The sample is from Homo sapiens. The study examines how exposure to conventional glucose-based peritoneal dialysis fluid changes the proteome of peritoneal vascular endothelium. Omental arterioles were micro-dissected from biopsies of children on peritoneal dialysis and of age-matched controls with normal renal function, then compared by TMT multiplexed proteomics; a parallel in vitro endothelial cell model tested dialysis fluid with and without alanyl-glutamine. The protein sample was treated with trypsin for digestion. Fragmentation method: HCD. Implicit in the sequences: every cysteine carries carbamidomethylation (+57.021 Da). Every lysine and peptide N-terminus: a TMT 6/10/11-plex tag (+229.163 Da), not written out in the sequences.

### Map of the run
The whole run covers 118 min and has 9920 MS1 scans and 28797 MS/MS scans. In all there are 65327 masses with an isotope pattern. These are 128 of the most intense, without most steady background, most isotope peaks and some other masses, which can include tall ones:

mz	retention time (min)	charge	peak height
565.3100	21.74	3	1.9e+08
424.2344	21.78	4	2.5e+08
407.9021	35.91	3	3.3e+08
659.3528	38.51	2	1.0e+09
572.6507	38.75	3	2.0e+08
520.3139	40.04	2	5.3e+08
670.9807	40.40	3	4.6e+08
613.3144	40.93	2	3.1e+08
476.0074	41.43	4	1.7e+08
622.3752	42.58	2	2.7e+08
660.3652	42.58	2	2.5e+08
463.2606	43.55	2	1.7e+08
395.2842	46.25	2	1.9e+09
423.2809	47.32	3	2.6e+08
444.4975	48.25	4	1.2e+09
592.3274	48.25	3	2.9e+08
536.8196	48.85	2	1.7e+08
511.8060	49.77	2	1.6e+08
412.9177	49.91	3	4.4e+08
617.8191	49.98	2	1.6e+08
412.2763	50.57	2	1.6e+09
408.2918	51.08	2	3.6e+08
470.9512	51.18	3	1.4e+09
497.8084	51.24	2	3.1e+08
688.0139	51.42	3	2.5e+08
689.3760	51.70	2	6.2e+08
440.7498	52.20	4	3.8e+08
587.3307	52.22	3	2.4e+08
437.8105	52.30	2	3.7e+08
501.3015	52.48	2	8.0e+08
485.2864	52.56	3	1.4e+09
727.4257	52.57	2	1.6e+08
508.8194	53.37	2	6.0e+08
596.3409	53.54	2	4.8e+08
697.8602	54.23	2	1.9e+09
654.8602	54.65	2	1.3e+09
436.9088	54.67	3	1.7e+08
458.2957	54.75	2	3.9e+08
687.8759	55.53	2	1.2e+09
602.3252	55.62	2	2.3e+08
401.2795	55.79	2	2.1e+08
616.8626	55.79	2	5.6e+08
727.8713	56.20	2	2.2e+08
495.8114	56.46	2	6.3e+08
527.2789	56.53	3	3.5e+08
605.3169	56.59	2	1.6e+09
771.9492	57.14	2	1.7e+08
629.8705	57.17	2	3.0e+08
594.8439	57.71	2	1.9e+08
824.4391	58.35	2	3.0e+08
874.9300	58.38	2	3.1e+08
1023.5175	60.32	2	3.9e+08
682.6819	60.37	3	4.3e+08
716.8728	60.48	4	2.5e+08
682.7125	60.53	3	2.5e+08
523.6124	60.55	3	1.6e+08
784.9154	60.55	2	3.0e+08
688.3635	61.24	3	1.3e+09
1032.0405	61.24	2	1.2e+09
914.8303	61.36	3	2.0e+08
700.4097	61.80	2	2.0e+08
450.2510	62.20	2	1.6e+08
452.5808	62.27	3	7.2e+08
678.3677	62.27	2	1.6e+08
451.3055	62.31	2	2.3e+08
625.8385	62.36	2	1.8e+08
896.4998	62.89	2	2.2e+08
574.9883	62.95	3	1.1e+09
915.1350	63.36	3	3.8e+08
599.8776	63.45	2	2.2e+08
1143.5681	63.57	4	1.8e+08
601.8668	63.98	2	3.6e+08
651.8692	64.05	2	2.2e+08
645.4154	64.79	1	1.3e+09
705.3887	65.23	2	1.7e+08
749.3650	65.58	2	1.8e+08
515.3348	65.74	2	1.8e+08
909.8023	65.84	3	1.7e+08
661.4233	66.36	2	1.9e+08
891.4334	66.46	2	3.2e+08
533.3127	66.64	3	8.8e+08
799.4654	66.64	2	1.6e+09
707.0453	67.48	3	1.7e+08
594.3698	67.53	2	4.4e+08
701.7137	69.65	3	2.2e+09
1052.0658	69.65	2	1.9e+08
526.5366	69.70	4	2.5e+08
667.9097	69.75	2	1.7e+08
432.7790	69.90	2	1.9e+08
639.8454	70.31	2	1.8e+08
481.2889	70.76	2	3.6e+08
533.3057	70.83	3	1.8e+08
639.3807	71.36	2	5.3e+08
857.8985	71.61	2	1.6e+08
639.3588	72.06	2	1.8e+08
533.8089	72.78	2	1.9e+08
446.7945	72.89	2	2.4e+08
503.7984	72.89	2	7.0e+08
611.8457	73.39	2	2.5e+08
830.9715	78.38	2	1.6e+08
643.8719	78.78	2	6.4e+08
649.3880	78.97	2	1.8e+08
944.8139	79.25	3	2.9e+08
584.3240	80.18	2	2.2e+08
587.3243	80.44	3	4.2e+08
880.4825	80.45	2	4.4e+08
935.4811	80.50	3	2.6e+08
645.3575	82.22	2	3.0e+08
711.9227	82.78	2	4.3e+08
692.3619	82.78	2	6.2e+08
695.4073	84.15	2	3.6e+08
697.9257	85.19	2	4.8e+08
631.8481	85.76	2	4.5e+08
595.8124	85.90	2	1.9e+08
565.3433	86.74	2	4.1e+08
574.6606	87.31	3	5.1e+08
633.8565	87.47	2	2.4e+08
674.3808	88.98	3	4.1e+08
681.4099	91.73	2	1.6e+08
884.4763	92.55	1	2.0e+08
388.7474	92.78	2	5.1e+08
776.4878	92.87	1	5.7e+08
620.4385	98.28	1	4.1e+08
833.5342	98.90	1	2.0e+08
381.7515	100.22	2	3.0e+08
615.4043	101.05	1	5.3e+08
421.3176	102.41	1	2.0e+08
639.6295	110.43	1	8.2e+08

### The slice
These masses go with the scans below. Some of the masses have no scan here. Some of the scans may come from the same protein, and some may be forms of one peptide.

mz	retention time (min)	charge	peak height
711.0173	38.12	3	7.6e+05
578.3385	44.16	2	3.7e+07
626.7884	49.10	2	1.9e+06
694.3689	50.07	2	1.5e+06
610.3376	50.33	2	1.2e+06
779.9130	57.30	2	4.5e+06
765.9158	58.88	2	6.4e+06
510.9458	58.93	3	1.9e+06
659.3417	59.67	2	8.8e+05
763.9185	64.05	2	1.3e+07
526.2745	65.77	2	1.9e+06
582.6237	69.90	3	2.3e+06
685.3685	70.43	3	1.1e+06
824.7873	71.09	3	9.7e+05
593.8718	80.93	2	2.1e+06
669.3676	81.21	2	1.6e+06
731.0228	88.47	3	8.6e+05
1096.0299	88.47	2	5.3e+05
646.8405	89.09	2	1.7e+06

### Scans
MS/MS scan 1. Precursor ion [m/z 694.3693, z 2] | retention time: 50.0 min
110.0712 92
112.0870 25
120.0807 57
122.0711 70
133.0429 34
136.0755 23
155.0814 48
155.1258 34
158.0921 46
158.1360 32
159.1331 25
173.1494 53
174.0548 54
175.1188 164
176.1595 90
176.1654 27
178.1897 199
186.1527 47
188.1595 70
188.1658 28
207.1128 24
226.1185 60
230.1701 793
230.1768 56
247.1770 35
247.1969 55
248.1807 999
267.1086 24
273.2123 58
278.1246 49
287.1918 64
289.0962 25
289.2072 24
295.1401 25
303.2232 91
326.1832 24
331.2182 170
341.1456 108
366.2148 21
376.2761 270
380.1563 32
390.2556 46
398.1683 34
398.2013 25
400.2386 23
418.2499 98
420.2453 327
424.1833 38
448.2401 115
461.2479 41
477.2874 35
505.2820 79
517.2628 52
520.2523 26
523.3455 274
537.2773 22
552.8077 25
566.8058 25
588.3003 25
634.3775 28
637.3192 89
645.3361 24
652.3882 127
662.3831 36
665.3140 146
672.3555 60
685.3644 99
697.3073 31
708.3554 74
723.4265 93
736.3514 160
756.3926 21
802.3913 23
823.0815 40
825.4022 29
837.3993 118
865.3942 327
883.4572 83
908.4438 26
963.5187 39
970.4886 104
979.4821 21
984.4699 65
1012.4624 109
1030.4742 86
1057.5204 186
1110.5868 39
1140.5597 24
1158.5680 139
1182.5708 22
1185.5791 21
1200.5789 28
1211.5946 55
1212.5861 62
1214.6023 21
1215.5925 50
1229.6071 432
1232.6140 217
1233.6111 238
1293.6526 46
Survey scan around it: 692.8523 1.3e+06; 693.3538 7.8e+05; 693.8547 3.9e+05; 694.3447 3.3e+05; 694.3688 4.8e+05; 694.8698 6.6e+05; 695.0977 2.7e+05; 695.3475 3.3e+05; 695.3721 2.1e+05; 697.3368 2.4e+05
Likeliest peptide: TSSCAEFK
Reliability: 99%
From: Hematopoietic progenitor cell antigen CD34 (CD34, P28906)
Peak assignments: y1 +K (376.28), y2 +F (523.35), y3 +E (652.39), y4 +A (723.43), y5 +C (883.46), y6 +S (970.49), y7 +S (1057.52), b1 +T (331.22), b2 +S (418.25), b3 +S (505.28), b4 +C (665.31), b5 +A (736.35), b6 +E (865.39), b7 +F (1012.46), y3-H2O (634.38), b2-H2O (400.24), a1 (303.22), a2 (390.26), a3 (477.29), a4 (637.32), a5 (708.36), a6 (837.40), a7 (984.47), prec-H2O^2 (685.36), immonium F (120.08), immonium C(cam) (133.04), intact tag (230.17)

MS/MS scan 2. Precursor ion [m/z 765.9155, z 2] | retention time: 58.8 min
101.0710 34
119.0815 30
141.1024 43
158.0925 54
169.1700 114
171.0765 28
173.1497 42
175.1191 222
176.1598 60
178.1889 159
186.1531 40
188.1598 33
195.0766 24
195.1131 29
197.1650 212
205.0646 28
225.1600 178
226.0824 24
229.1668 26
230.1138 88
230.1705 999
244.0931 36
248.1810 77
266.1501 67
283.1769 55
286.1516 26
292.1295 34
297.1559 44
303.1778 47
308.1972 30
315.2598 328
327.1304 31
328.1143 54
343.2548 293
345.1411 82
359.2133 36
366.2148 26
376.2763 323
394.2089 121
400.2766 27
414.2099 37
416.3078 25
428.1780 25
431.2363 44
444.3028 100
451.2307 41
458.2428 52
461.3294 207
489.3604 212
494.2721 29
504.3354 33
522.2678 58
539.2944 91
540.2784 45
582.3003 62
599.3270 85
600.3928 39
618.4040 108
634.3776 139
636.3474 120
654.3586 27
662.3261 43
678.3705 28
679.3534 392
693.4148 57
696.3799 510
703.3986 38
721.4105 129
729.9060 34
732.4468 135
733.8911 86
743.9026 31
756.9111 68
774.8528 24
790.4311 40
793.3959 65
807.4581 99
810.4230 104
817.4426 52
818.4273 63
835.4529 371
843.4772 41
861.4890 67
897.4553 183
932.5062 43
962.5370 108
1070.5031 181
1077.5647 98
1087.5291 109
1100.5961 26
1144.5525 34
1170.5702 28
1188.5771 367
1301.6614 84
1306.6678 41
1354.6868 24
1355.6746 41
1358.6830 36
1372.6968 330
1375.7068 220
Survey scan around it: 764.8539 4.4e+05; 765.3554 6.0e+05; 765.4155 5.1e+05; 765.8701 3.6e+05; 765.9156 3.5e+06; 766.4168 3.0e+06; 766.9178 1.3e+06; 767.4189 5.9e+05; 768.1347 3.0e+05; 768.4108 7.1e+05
Likeliest peptide: ITW(+3.99)SNPPAQGAR
Reliability: 90%
From: Aspartate aminotransferase, cytoplasmic (GOT1, P17174)
Peak assignments: y1 +R (175.12), y3 +GA (303.18), y4 +Q (431.24), y6 +PA (599.33), y7 +P (696.38), y8 +N (810.42), y9 +S (897.46), y10 +W(+3.99) (1087.53), y11 +T (1188.58), b1 +I (343.25), b2 +T (444.30), b3 +W(+3.99) (634.38), b4 +S (721.41), b5 +N (835.45), b6 +P (932.51), b8 +PA (1100.60), y1-NH3 (158.09), y3-NH3 (286.15), y4-NH3 (414.21), y6-NH3 (582.30), y7-NH3 (679.35), y8-NH3 (793.40), y10-NH3 (1070.50), y11-H2O (1170.57), b4-H2O (703.40), b5-H2O (817.44), b5-NH3 (818.43), a1 (315.26), a2 (416.31), a4 (693.41), a5 (807.46), prec-H2O^2 (756.91), int(PP) (195.11), int(PPA) (266.15), int(TW(+3.99)) (292.13), int(PAQ) (297.16), int(PPAQ) (394.21), int(PPAQG) (451.23), int(PPAQGA) (522.27), immonium Q (101.07), intact tag (230.17)

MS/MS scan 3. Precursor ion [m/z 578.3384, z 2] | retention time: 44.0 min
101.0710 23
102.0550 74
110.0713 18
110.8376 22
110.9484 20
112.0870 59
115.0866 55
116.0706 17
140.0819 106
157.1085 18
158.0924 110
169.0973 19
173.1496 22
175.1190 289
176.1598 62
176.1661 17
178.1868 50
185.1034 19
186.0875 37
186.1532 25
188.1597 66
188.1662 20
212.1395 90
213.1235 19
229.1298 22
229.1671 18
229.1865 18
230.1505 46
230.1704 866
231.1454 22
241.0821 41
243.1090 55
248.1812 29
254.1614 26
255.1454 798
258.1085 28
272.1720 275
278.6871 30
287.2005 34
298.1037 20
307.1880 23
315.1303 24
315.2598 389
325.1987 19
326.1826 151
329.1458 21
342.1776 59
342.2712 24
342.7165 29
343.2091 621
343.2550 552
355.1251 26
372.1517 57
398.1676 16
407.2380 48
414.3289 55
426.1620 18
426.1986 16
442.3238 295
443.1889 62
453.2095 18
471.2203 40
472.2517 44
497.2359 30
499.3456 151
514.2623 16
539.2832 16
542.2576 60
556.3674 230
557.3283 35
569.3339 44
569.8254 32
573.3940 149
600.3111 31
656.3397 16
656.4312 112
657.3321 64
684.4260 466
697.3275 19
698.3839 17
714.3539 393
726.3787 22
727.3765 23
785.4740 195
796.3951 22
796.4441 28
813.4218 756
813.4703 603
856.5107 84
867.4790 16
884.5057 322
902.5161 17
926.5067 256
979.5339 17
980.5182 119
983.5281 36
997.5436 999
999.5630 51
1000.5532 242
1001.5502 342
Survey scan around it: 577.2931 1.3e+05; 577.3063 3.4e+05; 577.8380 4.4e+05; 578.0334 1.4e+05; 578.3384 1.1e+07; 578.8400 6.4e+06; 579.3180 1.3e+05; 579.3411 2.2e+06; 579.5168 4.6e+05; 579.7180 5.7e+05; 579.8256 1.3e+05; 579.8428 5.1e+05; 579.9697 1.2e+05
Likeliest peptide: IVGGQEAPR
Reliability: 99%
From: Tryptase beta-2 (TPSB2, P20231) (or a close relative)
Peak assignments: y1 +R (175.12), y2 +P (272.17), y3 +A (343.21), y4 +E (472.25), y5 +Q (600.31), y6 +G (657.33), y7 +G (714.35), y8 +V (813.42), b1 +I (343.26), b2 +V (442.32), b3 +G (499.35), b4 +G (556.37), b5 +Q (684.43), b6 +E (813.47), b7 +A (884.51), y1-H2O (157.11), y1-NH3 (158.09), y2-H2O (254.16), y2-NH3 (255.15), y3-H2O (325.20), y3-NH3 (326.18), y7-NH3 (697.33), y8-NH3 (796.40), b6-NH3 (796.44), b7-NH3 (867.48), a1 (315.26), a2 (414.33), a5 (656.43), a6 (785.47), a7 (856.51), prec-H2O^2 (569.33), prec-NH3^2 (569.83), int(AP) (169.10), int(GQ) (186.09), int(GGQ) (243.11), int(QE) (258.11), int(GQE) (315.13), int(QEA) (329.15), int(VGGQ) (342.18), int(GGQE) (372.15), int(QEAP) (426.20), immonium Q (101.07), immonium E (102.06), immonium R-NH3 (112.09), intact tag (230.17)

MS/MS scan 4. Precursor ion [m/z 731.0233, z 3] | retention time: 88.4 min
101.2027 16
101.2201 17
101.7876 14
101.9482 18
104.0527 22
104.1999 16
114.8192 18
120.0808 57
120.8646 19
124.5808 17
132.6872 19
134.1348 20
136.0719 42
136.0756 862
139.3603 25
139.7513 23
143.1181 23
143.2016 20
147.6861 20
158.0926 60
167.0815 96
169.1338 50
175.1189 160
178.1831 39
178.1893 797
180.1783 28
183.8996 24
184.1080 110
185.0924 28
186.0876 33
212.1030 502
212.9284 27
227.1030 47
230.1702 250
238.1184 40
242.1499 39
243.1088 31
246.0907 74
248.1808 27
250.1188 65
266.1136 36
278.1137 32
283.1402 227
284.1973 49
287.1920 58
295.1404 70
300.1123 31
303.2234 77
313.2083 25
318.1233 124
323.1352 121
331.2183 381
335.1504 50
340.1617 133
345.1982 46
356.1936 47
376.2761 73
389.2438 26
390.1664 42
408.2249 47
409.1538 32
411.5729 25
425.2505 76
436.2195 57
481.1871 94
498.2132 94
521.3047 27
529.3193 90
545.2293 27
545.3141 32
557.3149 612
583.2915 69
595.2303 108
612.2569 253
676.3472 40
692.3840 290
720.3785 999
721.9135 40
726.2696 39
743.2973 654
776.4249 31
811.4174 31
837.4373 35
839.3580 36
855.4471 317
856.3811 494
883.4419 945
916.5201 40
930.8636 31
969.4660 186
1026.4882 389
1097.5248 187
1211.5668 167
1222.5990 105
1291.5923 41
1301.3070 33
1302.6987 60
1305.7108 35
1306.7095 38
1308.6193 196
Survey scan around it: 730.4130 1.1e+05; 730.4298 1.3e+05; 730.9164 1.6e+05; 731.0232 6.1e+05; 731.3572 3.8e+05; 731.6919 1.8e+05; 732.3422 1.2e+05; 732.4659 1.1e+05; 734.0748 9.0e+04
Likeliest peptide: TPEYYPNAGLIMNYCR
Reliability: 99%
From: Apolipoprotein(a) (LPA, P08519)
Peak assignments: y1 +R (175.12), y2 +C (335.15), y3 +Y (498.21), y4 +N (612.26), y5 +M (743.30), y6 +I (856.38), y7 +L (969.47), y8 +G (1026.49), y9 +A (1097.52), y10 +N (1211.57), y11 +P (1308.62), b1 +T (331.22), b3 +PE (557.31), b4 +Y (720.38), b5 +Y (883.44), b9 (1222.60), y1-NH3 (158.09), y2-NH3 (318.12), y3-NH3 (481.19), y4-NH3 (595.23), y5-NH3 (726.27), y6-NH3 (839.36), y11-NH3 (1291.59), a1 (303.22), a3 (529.32), a4 (692.38), a5 (855.45), int(PN-CO) (184.11), int(NA) (186.09), int(PN) (212.10), int(PE) (227.10), int(AGL) (242.15), int(NAG) (243.11), int(MN) (246.09), int(NY-CO) (250.12), int(NY) (278.11), int(PNA) (283.14), int(GLI) (284.20), int(PNAG) (340.16), int(NAGL) (356.19), int(PEY) (390.17), int(MNY) (409.15), immonium M (104.05), immonium Y (136.08), intact tag (230.17)

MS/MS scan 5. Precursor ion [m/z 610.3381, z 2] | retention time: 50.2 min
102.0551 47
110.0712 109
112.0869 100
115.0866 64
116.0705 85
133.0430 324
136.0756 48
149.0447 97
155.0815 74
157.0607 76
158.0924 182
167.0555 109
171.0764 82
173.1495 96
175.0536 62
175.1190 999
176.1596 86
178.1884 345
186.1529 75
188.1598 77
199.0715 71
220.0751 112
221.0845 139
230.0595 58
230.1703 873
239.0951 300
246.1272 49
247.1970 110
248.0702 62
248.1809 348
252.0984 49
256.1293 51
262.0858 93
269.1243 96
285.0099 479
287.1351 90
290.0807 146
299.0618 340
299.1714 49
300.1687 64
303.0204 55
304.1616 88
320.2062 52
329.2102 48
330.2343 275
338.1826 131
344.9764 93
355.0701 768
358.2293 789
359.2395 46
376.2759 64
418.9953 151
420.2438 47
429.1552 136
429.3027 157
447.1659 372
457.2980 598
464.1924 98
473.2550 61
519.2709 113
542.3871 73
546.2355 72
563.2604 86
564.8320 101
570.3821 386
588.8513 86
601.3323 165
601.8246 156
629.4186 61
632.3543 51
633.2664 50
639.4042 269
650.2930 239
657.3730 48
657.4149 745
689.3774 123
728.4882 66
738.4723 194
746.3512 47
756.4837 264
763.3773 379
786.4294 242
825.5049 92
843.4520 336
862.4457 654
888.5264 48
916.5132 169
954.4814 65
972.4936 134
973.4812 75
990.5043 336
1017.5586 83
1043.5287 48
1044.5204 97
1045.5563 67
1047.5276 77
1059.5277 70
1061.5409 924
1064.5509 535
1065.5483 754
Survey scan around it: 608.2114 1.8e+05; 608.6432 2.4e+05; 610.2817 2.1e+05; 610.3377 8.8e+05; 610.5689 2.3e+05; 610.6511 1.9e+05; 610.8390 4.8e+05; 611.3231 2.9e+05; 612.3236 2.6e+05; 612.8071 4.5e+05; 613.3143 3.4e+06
Likeliest peptide: QVISVCER
Reliability: 99%
From: Vacuolar protein sorting-associated protein 11 homolog (VPS11, Q9H270)
Peak assignments: y1 +R (175.12), y2 +E (304.16), y3 +C (464.19), y4 +V (563.26), y5 +S (650.29), y6 +I (763.38), y7 +V (862.45), b1 +Q (358.23), b2 +V (457.30), b3 +I (570.38), b4 +S (657.41), b5 +V (756.48), b6 +C (916.51), b7 +E (1045.56), y1-NH3 (158.09), y2-NH3 (287.14), y3-NH3 (447.17), y4-NH3 (546.24), y5-NH3 (633.27), y6-NH3 (746.35), b4-H2O (639.40), b5-H2O (738.47), a1 (330.23), a2 (429.30), a3 (542.39), a4 (629.42), a5 (728.49), a7 (1017.56), prec-H2O^2 (601.33), prec-NH3^2 (601.82), immonium E (102.06), immonium R-NH3 (112.09), immonium C(cam) (133.04), intact tag (230.17)

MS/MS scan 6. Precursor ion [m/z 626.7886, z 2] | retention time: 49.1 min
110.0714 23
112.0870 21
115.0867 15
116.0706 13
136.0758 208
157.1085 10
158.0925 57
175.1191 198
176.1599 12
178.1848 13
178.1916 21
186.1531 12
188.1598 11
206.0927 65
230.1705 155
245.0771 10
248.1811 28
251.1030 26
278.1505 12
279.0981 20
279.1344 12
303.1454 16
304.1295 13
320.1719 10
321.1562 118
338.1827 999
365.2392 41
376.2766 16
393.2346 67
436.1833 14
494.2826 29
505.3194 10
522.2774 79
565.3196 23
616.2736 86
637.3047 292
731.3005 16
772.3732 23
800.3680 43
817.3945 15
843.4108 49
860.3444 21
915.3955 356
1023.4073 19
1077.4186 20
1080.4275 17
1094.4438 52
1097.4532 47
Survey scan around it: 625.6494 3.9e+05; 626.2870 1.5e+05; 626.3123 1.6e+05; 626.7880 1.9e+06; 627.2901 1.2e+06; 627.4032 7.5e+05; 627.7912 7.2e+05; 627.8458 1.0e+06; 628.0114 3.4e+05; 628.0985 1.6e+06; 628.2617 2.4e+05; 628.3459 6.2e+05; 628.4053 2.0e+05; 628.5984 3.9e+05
Likeliest peptide: YEDYDYR
Reliability: 99%
From: Transformer-2 protein homolog alpha (TRA2A, Q13595)
Peak assignments: y1 +R (175.12), y2 +Y (338.18), y4 +YD (616.27), y5 +D (731.30), y6 +E (860.34), b1 +Y (393.23), b2 +E (522.28), b3 +D (637.30), b4 +Y (800.37), b5 +D (915.40), y1-H2O (157.11), y1-NH3 (158.09), y2-H2O (320.17), y2-NH3 (321.16), y3-NH3 (436.18), a1 (365.24), a2 (494.28), a4 (772.37), int(ED) (245.08), int(DY-CO) (251.10), int(DY) (279.10), immonium R-NH3 (112.09), immonium Y (136.08), intact tag (230.17)

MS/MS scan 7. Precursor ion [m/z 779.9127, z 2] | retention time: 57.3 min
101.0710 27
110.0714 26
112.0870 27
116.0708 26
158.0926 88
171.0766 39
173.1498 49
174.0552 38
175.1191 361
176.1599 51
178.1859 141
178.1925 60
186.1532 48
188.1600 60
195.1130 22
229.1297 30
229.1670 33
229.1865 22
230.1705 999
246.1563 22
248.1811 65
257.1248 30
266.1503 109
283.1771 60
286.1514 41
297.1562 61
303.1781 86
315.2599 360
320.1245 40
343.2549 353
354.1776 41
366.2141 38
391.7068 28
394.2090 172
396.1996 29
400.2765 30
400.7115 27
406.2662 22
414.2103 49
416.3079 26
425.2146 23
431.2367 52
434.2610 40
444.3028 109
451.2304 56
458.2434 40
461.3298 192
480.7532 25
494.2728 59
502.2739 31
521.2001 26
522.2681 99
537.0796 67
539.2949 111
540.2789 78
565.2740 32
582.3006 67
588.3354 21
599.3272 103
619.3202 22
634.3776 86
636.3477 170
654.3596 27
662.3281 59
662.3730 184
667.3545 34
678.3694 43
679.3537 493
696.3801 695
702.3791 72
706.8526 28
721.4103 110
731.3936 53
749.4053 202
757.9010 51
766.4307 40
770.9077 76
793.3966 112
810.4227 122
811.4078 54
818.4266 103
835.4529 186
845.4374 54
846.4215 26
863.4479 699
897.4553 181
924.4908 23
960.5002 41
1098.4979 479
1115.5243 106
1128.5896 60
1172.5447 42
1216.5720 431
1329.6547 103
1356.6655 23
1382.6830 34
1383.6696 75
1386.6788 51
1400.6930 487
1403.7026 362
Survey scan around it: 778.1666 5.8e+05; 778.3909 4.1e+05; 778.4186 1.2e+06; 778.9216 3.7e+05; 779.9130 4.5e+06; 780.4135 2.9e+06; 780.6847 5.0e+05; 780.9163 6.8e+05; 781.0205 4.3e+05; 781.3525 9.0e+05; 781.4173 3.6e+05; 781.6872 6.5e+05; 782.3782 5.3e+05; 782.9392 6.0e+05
Compared with scan 2, the neutral mass is about 27.99 Da heavier. Recurring here: that scan's b2, y1, y3, y4, y6, y7, y8 and y9. Shifted by that mass: scan 2's b3 to 662.37, b4 to 749.41, b5 to 863.45, b6 to 960.50, b8 to 1128.59.
Likeliest peptide: ITW(+31.99)SNPPAQGAR
Reliability: 90%
From: Aspartate aminotransferase, cytoplasmic (GOT1, P17174)
Peak assignments: y1 +R (175.12), y2 +A (246.16), y3 +G (303.18), y4 +Q (431.24), y5 +A (502.27), y6 +P (599.33), y7 +P (696.38), y8 +N (810.42), y9 +S (897.46), y10 +W(+31.99) (1115.52), y11 +T (1216.57), b1 +I (343.25), b2 +T (444.30), b3 +W(+31.99) (662.37), b4 +S (749.41), b5 +N (863.45), b6 +P (960.50), b8 +PA (1128.59), y1-NH3 (158.09), y2-NH3 (229.13), y3-NH3 (286.15), y4-NH3 (414.21), y6-NH3 (582.30), y7-NH3 (679.35), y8-NH3 (793.40), y10-NH3 (1098.50), b4-H2O (731.39), b5-H2O (845.44), b5-NH3 (846.42), a1 (315.26), a2 (416.31), a3 (634.38), a4 (721.41), a5 (835.45), prec-H2O^2 (770.91), int(PP) (195.11), int(AQG) (257.12), int(PPA) (266.15), int(PAQ) (297.16), int(TW(+31.99)) (320.12), int(PAQG) (354.18), int(PPAQ) (394.21), int(PAQGA) (425.21), int(PPAQG) (451.23), int(TW(+31.99)SN) (521.20), int(PPAQGA) (522.27), immonium Q (101.07), immonium R-NH3 (112.09), intact tag (230.17)

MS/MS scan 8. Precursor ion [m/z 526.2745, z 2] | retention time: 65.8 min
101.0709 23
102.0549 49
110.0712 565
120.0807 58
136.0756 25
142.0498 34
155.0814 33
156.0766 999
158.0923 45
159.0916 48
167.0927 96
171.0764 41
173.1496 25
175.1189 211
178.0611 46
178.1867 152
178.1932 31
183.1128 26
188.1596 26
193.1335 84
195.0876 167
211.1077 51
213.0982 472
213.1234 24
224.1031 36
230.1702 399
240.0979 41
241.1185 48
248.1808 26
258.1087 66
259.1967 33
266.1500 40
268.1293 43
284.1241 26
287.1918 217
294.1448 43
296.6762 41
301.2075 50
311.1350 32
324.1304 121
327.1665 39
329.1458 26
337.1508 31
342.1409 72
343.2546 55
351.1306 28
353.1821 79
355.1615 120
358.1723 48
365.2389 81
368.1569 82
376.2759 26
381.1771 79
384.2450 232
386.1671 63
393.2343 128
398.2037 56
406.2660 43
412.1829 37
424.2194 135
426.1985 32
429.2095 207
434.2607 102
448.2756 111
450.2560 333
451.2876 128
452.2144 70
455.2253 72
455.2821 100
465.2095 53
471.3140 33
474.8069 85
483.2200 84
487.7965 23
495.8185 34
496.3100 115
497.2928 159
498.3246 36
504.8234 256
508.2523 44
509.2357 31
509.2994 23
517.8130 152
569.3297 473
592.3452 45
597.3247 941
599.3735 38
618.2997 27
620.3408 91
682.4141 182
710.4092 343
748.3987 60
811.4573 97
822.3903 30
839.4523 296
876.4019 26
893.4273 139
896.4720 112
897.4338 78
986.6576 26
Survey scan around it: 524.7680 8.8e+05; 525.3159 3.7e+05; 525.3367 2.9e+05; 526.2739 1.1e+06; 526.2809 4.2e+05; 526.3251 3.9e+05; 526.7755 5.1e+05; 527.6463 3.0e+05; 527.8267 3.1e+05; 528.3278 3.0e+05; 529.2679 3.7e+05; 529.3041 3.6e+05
Likeliest peptide: YGFIEGH
Reliability: 98%
From: CD44 antigen (CD44, P16070)
Peak assignments: y1 +H (156.08), y2 +G (213.10), y3 +E (342.14), y4 +I (455.23), b1 +Y (393.23), b2 +G (450.26), b3 +F (597.32), b4 +I (710.41), b5 +E (839.45), b6 +G (896.47), y2-H2O (195.09), y3-H2O (324.13), a1 (365.24), a3 (569.33), a4 (682.41), a5 (811.46), immonium E (102.05), immonium H (110.07), immonium F (120.08), immonium Y (136.08), intact tag (230.17)

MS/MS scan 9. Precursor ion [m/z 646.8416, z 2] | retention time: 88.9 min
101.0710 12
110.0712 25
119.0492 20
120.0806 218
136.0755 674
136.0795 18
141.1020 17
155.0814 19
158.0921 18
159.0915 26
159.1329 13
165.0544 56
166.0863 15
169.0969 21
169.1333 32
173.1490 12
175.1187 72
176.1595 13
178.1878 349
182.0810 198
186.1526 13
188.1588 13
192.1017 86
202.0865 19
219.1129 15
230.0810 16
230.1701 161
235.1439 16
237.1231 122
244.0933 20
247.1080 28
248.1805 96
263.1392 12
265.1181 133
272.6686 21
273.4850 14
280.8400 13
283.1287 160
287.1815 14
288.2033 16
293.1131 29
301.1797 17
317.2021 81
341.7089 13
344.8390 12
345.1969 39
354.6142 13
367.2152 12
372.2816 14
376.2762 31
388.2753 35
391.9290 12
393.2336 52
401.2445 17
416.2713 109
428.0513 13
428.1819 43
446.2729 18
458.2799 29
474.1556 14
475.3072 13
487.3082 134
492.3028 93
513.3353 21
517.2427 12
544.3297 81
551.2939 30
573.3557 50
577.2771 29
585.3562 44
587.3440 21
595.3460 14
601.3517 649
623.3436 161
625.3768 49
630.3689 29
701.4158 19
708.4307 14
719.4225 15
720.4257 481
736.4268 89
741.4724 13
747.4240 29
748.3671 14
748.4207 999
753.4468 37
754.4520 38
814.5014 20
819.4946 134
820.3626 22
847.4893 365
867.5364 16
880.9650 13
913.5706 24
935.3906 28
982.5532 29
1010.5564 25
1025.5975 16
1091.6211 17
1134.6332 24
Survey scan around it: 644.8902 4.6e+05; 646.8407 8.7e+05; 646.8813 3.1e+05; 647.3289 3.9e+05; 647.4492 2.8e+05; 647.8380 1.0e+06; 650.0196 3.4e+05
Likeliest peptide: SVAGGFVYTY
Reliability: 99%
From: Splicing factor 3B subunit 3 (SF3B3, Q15393)
Peak assignments: y1 +Y (182.08), y2 +T (283.13), b1 +S (317.20), b2 +V (416.27), b3 +A (487.31), b4 +G (544.33), b5 +G (601.35), b6 +F (748.42), b7 +V (847.49), b8 +Y (1010.56), y2-H2O (265.12), y3-H2O (428.18), a2 (388.28), a5 (573.36), a6 (720.43), a7 (819.49), a8 (982.55), int(VY-CO) (235.14), int(VY) (263.14), immonium F (120.08), immonium Y (136.08), intact tag (230.17)

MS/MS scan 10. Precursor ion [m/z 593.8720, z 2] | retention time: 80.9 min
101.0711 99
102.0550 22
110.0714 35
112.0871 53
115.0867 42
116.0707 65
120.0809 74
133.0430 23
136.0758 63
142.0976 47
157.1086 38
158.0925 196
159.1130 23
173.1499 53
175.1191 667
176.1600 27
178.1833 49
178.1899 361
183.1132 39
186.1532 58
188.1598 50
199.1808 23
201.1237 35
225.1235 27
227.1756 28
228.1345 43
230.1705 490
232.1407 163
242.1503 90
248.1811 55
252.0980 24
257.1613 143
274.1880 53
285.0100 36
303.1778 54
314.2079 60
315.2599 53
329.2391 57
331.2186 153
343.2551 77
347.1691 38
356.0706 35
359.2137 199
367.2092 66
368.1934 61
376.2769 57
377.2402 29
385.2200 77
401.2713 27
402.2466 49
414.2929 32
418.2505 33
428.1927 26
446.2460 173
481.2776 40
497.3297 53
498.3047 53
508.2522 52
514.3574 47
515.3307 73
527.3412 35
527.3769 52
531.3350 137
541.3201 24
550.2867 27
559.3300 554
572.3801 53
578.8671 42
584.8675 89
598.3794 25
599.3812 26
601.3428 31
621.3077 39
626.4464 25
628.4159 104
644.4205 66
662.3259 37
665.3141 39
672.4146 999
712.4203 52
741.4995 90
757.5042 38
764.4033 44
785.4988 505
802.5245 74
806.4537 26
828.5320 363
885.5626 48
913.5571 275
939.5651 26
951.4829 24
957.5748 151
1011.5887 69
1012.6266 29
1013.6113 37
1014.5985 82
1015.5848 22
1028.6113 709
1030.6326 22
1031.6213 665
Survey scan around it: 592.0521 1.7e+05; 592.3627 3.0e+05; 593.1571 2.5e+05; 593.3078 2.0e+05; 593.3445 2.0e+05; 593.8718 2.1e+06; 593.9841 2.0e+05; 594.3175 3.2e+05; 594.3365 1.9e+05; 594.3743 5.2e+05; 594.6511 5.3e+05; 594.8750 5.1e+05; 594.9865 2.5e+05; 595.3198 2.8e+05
Likeliest peptide: ESLLLQVR
Reliability: 99%
From: Large ribosomal subunit protein mL37 (MRPL37, Q9BZE1)
Peak assignments: y1 +R (175.12), y2 +V (274.19), y3 +Q (402.25), y4 +L (515.33), y5 +L (628.42), y6 +L (741.50), y7 +S (828.53), b1 +E (359.21), b2 +S (446.25), b3 +L (559.33), b4 +L (672.41), b5 +L (785.50), b6 +Q (913.56), b7 +V (1012.63), y1-H2O (157.11), y1-NH3 (158.09), y2-NH3 (257.16), y3-NH3 (385.22), y4-NH3 (498.30), b3-H2O (541.32), a1 (331.22), a2 (418.25), a3 (531.34), a4 (644.42), a5 (757.50), a6 (885.56), prec-H2O^2 (584.87), int(SL-H2O) (183.11), int(LL-CO) (199.18), int(SL) (201.12), int(LL) (227.18), int(QV) (228.13), int(LQ) (242.15), int(SLL) (314.21), immonium Q (101.07), immonium E (102.06), immonium R-NH3 (112.09), intact tag (230.17)

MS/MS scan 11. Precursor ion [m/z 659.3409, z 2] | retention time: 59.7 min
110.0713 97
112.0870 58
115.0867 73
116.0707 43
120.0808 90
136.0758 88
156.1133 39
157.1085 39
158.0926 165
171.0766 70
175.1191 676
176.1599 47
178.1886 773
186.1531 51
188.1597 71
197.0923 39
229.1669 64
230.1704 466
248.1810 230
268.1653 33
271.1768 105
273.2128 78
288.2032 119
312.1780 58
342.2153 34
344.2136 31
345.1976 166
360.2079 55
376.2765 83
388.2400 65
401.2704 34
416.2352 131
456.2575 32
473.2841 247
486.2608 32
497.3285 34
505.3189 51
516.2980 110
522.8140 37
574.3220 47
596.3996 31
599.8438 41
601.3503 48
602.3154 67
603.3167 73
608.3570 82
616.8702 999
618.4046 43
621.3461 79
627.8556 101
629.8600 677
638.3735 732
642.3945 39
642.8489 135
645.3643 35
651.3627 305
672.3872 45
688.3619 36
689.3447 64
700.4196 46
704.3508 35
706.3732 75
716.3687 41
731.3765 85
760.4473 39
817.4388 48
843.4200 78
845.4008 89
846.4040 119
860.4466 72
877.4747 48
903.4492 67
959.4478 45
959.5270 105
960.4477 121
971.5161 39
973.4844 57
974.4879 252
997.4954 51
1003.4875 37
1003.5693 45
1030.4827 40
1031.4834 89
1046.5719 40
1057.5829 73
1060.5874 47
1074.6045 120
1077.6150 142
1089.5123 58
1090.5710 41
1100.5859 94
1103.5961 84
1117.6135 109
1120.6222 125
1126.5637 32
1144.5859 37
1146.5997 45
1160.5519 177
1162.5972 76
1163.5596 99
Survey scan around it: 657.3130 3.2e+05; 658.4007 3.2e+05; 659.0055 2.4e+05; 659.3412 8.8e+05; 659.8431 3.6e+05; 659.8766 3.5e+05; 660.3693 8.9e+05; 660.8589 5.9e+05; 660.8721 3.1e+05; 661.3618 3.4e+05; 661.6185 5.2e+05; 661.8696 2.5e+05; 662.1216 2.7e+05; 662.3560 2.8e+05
Likeliest peptide: DAWQDNALR
Reliability: 99%
From: Microtubule-actin cross-linking factor 1, isoforms 1/2/3/4/5 (MACF1, Q9UPN3)
Peak assignments: y1 +R (175.12), y2 +L (288.20), y4 +NA (473.28), y6 +QD (716.37), y8 +AW (973.48), b1 +D (345.20), b2 +A (416.24), b3 +W (602.32), b5 +QD (845.40), b6 +N (959.45), b7 +A (1030.48), y1-H2O (157.11), y1-NH3 (158.09), y2-NH3 (271.18), y3-NH3 (342.22), y4-NH3 (456.26), a2 (388.24), a3 (574.32), immonium R-NH3 (112.09), intact tag (230.17)

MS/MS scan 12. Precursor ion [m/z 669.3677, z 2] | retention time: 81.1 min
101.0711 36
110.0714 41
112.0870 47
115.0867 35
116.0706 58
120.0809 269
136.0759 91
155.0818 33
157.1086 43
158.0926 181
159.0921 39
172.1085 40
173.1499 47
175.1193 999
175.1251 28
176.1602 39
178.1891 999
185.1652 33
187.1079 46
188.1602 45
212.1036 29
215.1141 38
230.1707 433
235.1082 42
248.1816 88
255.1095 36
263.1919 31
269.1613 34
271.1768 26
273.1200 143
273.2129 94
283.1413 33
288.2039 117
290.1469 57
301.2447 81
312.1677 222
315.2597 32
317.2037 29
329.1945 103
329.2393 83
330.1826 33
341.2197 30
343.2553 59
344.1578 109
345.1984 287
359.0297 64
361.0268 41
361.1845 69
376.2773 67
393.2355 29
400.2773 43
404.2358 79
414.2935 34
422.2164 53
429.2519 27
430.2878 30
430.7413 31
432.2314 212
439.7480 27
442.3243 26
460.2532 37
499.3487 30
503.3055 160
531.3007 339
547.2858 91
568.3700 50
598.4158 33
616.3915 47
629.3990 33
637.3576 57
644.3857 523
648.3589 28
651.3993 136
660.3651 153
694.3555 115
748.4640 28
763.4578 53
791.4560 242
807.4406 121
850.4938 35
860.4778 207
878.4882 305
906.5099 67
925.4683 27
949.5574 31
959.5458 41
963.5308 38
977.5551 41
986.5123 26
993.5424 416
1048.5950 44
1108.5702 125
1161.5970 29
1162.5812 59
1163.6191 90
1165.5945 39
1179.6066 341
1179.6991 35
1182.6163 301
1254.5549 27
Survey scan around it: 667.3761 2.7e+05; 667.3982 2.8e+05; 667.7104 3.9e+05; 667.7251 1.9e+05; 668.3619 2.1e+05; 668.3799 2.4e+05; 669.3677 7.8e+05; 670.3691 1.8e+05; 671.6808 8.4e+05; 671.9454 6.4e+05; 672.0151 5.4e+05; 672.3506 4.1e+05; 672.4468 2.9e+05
Likeliest peptide: DSVLFSVADR
Reliability: 99%
From: Microtubule-actin cross-linking factor 1, isoforms 1/2/3/4/5 (MACF1, Q9UPN3)
Peak assignments: y1 +R (175.12), y2 +D (290.15), y3 +A (361.18), y4 +V (460.25), y5 +S (547.29), y6 +F (694.36), y7 +L (807.44), y8 +V (906.51), y9 +S (993.54), b1 +D (345.20), b2 +S (432.23), b3 +V (531.30), b4 +L (644.39), b5 +F (791.46), b6 +S (878.49), b7 +V (977.56), b8 +A (1048.60), b9 +D (1163.62), y1-H2O (157.11), y1-NH3 (158.09), y2-NH3 (273.12), y3-NH3 (344.16), b6-H2O (860.48), b7-H2O (959.55), a1 (317.20), a2 (404.24), a3 (503.31), a4 (616.39), a5 (763.46), a6 (850.49), a7 (949.56), prec-H2O^2 (660.37), int(SV) (187.11), int(FS) (235.11), immonium R-NH3 (112.09), immonium F (120.08), intact tag (230.17)

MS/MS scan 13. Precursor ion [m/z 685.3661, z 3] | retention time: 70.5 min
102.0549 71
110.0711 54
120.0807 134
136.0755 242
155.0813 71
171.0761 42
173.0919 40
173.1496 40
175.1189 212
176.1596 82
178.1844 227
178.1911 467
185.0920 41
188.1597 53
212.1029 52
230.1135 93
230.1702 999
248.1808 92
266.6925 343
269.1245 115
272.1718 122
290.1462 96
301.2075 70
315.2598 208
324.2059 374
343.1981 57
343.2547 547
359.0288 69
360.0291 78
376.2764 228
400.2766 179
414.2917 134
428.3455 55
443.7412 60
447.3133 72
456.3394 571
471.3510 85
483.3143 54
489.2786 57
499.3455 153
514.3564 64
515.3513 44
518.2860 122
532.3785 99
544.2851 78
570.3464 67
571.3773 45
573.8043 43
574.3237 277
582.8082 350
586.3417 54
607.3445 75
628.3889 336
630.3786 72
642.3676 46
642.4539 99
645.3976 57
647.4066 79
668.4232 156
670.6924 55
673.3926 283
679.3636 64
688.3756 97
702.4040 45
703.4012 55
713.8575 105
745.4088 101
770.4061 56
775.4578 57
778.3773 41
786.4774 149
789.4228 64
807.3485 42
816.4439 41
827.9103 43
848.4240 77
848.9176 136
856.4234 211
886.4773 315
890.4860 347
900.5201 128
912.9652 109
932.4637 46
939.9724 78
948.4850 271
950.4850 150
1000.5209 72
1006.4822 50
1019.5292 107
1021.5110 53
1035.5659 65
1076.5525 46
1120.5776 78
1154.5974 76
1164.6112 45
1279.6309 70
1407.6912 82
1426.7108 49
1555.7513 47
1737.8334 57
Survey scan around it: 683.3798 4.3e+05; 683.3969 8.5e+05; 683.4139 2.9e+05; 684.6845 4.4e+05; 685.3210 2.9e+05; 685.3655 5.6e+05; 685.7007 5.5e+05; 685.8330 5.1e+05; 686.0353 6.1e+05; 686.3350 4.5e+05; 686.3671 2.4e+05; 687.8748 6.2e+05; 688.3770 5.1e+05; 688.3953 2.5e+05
Likeliest peptide: LGVEFDETTADDRK
Reliability: 99%
From: Fatty acid-binding protein, heart (FABP3, P05413)
Peak assignments: y1 +K (376.28), y2 +R (532.38), y2^2 (266.69), y3 +D (647.41), y3^2 (324.21), y7 (1035.57), y7^2 (518.29), y8 +E (1164.61), y8^2 (582.81), y9 +D (1279.63), y10 +F (1426.71), y10^2 (713.86), y11 +E (1555.75), y11^2 (778.38), y12^2 +V (827.91), y13^2 +G (856.42), b1 +L (343.25), b2 +G (400.28), b3 +V (499.35), b4 +E (628.39), b5 +F (775.46), b6 +D (890.49), b7 +E (1019.53), b8 +T (1120.58), b11 +TAD (1407.69), y2-NH3 (515.35), y3-NH3 (630.38), y4-NH3 (745.41), y5-NH3 (816.44), y8-H2O^2 (573.80), a1 (315.26), a3 (471.35), prec-H2O^3 (679.36), immonium E (102.05), immonium F (120.08), intact tag (230.17)

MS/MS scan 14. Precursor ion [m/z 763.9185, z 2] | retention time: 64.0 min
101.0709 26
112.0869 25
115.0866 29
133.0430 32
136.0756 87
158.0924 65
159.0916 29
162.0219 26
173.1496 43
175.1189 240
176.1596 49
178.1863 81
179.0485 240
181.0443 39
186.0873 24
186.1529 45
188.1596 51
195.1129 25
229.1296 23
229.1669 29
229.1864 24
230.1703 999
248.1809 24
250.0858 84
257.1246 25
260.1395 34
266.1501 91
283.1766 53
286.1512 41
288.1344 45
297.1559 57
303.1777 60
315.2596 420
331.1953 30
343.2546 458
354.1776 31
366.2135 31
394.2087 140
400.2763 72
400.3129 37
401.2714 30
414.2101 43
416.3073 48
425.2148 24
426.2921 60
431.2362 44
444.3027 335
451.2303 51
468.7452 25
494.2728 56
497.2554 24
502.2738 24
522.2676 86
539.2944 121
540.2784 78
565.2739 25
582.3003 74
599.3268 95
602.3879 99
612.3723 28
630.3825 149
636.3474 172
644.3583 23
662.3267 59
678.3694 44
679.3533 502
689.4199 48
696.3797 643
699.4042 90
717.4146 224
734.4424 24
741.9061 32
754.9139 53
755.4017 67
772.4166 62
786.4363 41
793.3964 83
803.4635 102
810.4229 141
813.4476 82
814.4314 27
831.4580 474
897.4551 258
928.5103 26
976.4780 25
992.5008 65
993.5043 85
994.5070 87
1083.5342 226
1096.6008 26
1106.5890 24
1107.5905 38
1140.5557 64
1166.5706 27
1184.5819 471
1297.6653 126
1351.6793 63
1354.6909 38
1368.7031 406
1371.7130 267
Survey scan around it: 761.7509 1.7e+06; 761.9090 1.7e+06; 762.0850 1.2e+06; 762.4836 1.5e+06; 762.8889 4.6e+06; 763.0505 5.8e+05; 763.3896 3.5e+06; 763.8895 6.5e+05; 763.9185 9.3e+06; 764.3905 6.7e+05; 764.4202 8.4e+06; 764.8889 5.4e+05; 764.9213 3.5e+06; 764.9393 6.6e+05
Against scan 2, this peptide measures about 3.99 Da lighter. Recurring here: scan 2's b2, y1, y3, y4, y6, y7, y8 and y9. Moved by the same mass: scan 2's b3 to 630.38, b4 to 717.41, b5 to 831.46, b6 to 928.51, b8 to 1096.60.
Likeliest peptide: ITWSNPPAQGAR
Reliability: 99%
From: Aspartate aminotransferase, cytoplasmic (GOT1, P17174)
Peak assignments: y1 +R (175.12), y3 +GA (303.18), y4 +Q (431.24), y5 +A (502.27), y6 +P (599.33), y7 +P (696.38), y8 +N (810.42), y9 +S (897.46), y10 +W (1083.53), y11 +T (1184.58), b1 +I (343.25), b2 +T (444.30), b3 +W (630.38), b4 +S (717.41), b5 +N (831.46), b6 +P (928.51), b8 +PA (1096.60), y1-NH3 (158.09), y2-NH3 (229.13), y3-NH3 (286.15), y4-NH3 (414.21), y6-NH3 (582.30), y7-NH3 (679.35), y8-NH3 (793.40), y11-H2O (1166.57), b2-H2O (426.29), b3-H2O (612.37), b4-H2O (699.40), b5-H2O (813.45), b5-NH3 (814.43), a1 (315.26), a2 (416.31), a3 (602.39), a4 (689.42), a5 (803.46), prec-H2O^2 (754.91), prec-NH3^2 (755.40), int(QG) (186.09), int(PP) (195.11), int(AQG) (257.12), int(TW-CO) (260.14), int(PPA) (266.15), int(TW) (288.13), int(PAQ) (297.16), int(PAQG) (354.18), int(PPAQ) (394.21), int(PAQGA) (425.21), int(PPAQG) (451.23), int(PPAQGA) (522.27), immonium Q (101.07), immonium R-NH3 (112.09), immonium W (159.09), intact tag (230.17)

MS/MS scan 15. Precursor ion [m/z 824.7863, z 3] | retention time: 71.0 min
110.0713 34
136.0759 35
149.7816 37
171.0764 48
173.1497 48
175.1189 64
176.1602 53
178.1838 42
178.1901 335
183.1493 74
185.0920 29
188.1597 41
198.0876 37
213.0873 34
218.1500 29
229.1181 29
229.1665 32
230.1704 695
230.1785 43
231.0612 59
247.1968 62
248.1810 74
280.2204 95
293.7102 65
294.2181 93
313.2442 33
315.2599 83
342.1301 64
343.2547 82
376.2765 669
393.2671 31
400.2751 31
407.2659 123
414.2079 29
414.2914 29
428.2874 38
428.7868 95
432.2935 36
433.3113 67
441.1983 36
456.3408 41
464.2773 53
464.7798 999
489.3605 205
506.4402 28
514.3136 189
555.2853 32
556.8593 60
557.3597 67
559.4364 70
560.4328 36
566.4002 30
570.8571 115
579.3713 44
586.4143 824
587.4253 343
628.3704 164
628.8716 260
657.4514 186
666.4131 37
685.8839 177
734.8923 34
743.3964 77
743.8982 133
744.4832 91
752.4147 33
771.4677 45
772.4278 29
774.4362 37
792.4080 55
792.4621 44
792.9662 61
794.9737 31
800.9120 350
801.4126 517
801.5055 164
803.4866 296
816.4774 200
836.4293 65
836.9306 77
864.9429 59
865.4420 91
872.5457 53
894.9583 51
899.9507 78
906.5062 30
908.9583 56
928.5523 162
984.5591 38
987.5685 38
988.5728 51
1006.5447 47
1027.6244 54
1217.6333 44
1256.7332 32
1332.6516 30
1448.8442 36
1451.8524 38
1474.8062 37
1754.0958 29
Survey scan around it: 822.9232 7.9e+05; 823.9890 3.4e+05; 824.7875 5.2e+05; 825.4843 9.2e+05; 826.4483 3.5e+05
Likeliest peptide: KPEDVLDDDDAGSAPLK
Reliability: 99%
From: Basigin (BSG, P35613)
Peak assignments: y1 +K (376.28), y2 +L (489.36), y3 +P (586.41), y3^2 (293.71), y4 +A (657.45), y5 +S (744.48), y6 +G (801.51), y7 +A (872.55), y8 +D (987.57), y10 +DD (1217.63), y11 +D (1332.65), b1 +K (587.43), b1^2 (294.22), b3^2 +PE (407.27), b4 +D (928.55), b4^2 (464.78), b5 +V (1027.62), b5^2 (514.31), b6^2 +L (570.86), b7^2 +D (628.37), b8^2 +D (685.88), b9^2 +D (743.40), b10^2 +D (800.91), b11^2 +A (836.43), b12^2 +G (864.94), b13-NH3^2 (899.95), a1 (559.44), int(LD) (229.12), int(DD) (231.06), int(PED) (342.13), int(PEDV) (441.20), intact tag (230.17), b9^2+i (743.90), b10^2+i (801.41), b11^2+i (836.93), b12^2+i (865.44)

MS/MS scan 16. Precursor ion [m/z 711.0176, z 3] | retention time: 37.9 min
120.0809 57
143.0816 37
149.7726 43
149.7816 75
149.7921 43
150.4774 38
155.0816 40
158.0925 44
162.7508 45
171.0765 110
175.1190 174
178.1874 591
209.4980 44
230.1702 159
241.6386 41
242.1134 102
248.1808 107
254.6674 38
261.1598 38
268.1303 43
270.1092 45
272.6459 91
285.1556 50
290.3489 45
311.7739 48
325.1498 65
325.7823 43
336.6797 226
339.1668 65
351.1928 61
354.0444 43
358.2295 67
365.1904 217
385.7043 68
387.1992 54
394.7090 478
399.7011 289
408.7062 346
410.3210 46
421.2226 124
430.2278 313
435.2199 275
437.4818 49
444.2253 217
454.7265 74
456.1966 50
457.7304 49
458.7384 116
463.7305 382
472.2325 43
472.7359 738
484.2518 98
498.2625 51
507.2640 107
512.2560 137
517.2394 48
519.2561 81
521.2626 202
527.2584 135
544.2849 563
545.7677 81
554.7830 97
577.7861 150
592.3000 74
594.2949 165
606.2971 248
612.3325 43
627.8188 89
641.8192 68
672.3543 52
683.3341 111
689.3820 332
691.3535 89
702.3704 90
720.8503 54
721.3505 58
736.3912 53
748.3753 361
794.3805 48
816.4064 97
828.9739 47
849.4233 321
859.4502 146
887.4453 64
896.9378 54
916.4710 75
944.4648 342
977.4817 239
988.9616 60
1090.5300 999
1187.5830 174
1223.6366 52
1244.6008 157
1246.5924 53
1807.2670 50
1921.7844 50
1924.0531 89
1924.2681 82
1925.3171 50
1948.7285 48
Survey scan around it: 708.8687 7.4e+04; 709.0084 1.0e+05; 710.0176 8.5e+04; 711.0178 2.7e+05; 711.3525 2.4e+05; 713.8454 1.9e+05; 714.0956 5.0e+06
Likeliest peptide: GAQENGTGQATSRN(+0.98)GHSAR at M+2
Reliability: 55%
From: Hematopoietic progenitor cell antigen CD34 (CD34, P28906), if the peptide is right
Peak assignments: y1 +R (175.12), y7^2 (399.70), b2 +GA (358.23), b7 (887.45), b8 +G (944.46), b11 +QAT (1244.60), y1-NH3 (158.09), a7 (859.45), a8 (916.47), intact tag (230.17)

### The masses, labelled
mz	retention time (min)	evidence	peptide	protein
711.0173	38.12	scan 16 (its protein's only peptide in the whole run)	GAQENGTGQATSRN(+0.98)GHSAR at M+2 (uncertain)	CD34, if the peptide is right (rests on one peptide)
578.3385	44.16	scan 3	IVGGQEAPR	TPSB2 (or a close relative)
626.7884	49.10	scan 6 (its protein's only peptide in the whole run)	YEDYDYR	TRA2A (rests on one peptide)
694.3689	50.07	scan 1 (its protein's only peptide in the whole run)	TSSCAEFK	CD34 (rests on one peptide)
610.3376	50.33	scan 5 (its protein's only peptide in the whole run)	QVISVCER	VPS11 (rests on one peptide)
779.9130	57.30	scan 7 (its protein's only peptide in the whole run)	ITW(+31.99)SNPPAQGAR	GOT1 (rests on one peptide)
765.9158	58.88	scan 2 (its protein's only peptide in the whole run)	ITW(+3.99)SNPPAQGAR	GOT1 (rests on one peptide)
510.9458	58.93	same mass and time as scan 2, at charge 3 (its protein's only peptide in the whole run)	ITW(+3.99)SNPPAQGAR	GOT1 (rests on one peptide)
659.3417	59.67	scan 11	DAWQDNALR	MACF1
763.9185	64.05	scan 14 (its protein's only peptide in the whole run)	ITWSNPPAQGAR	GOT1 (rests on one peptide)
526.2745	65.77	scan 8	YGFIEGH	CD44
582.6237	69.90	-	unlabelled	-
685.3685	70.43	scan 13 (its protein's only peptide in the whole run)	LGVEFDETTADDRK	FABP3 (rests on one peptide)
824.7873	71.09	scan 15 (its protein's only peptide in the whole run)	KPEDVLDDDDAGSAPLK	BSG (rests on one peptide)
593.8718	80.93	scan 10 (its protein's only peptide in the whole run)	ESLLLQVR	MRPL37 (rests on one peptide)
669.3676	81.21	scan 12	DSVLFSVADR	MACF1
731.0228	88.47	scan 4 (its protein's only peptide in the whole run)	TPEYYPNAGLIMNYCR	LPA (rests on one peptide)
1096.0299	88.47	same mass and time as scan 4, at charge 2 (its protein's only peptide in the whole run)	TPEYYPNAGLIMNYCR	LPA (rests on one peptide)
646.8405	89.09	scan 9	SVAGGFVYTY	SF3B3

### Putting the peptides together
- Scans 11 and 12: 2 peptides of Microtubule-actin cross-linking factor 1, isoforms 1/2/3/4/5 (MACF1, Q9UPN3). These scans cover residues 1006-1015 and 1082-1090 of its 7388 residues.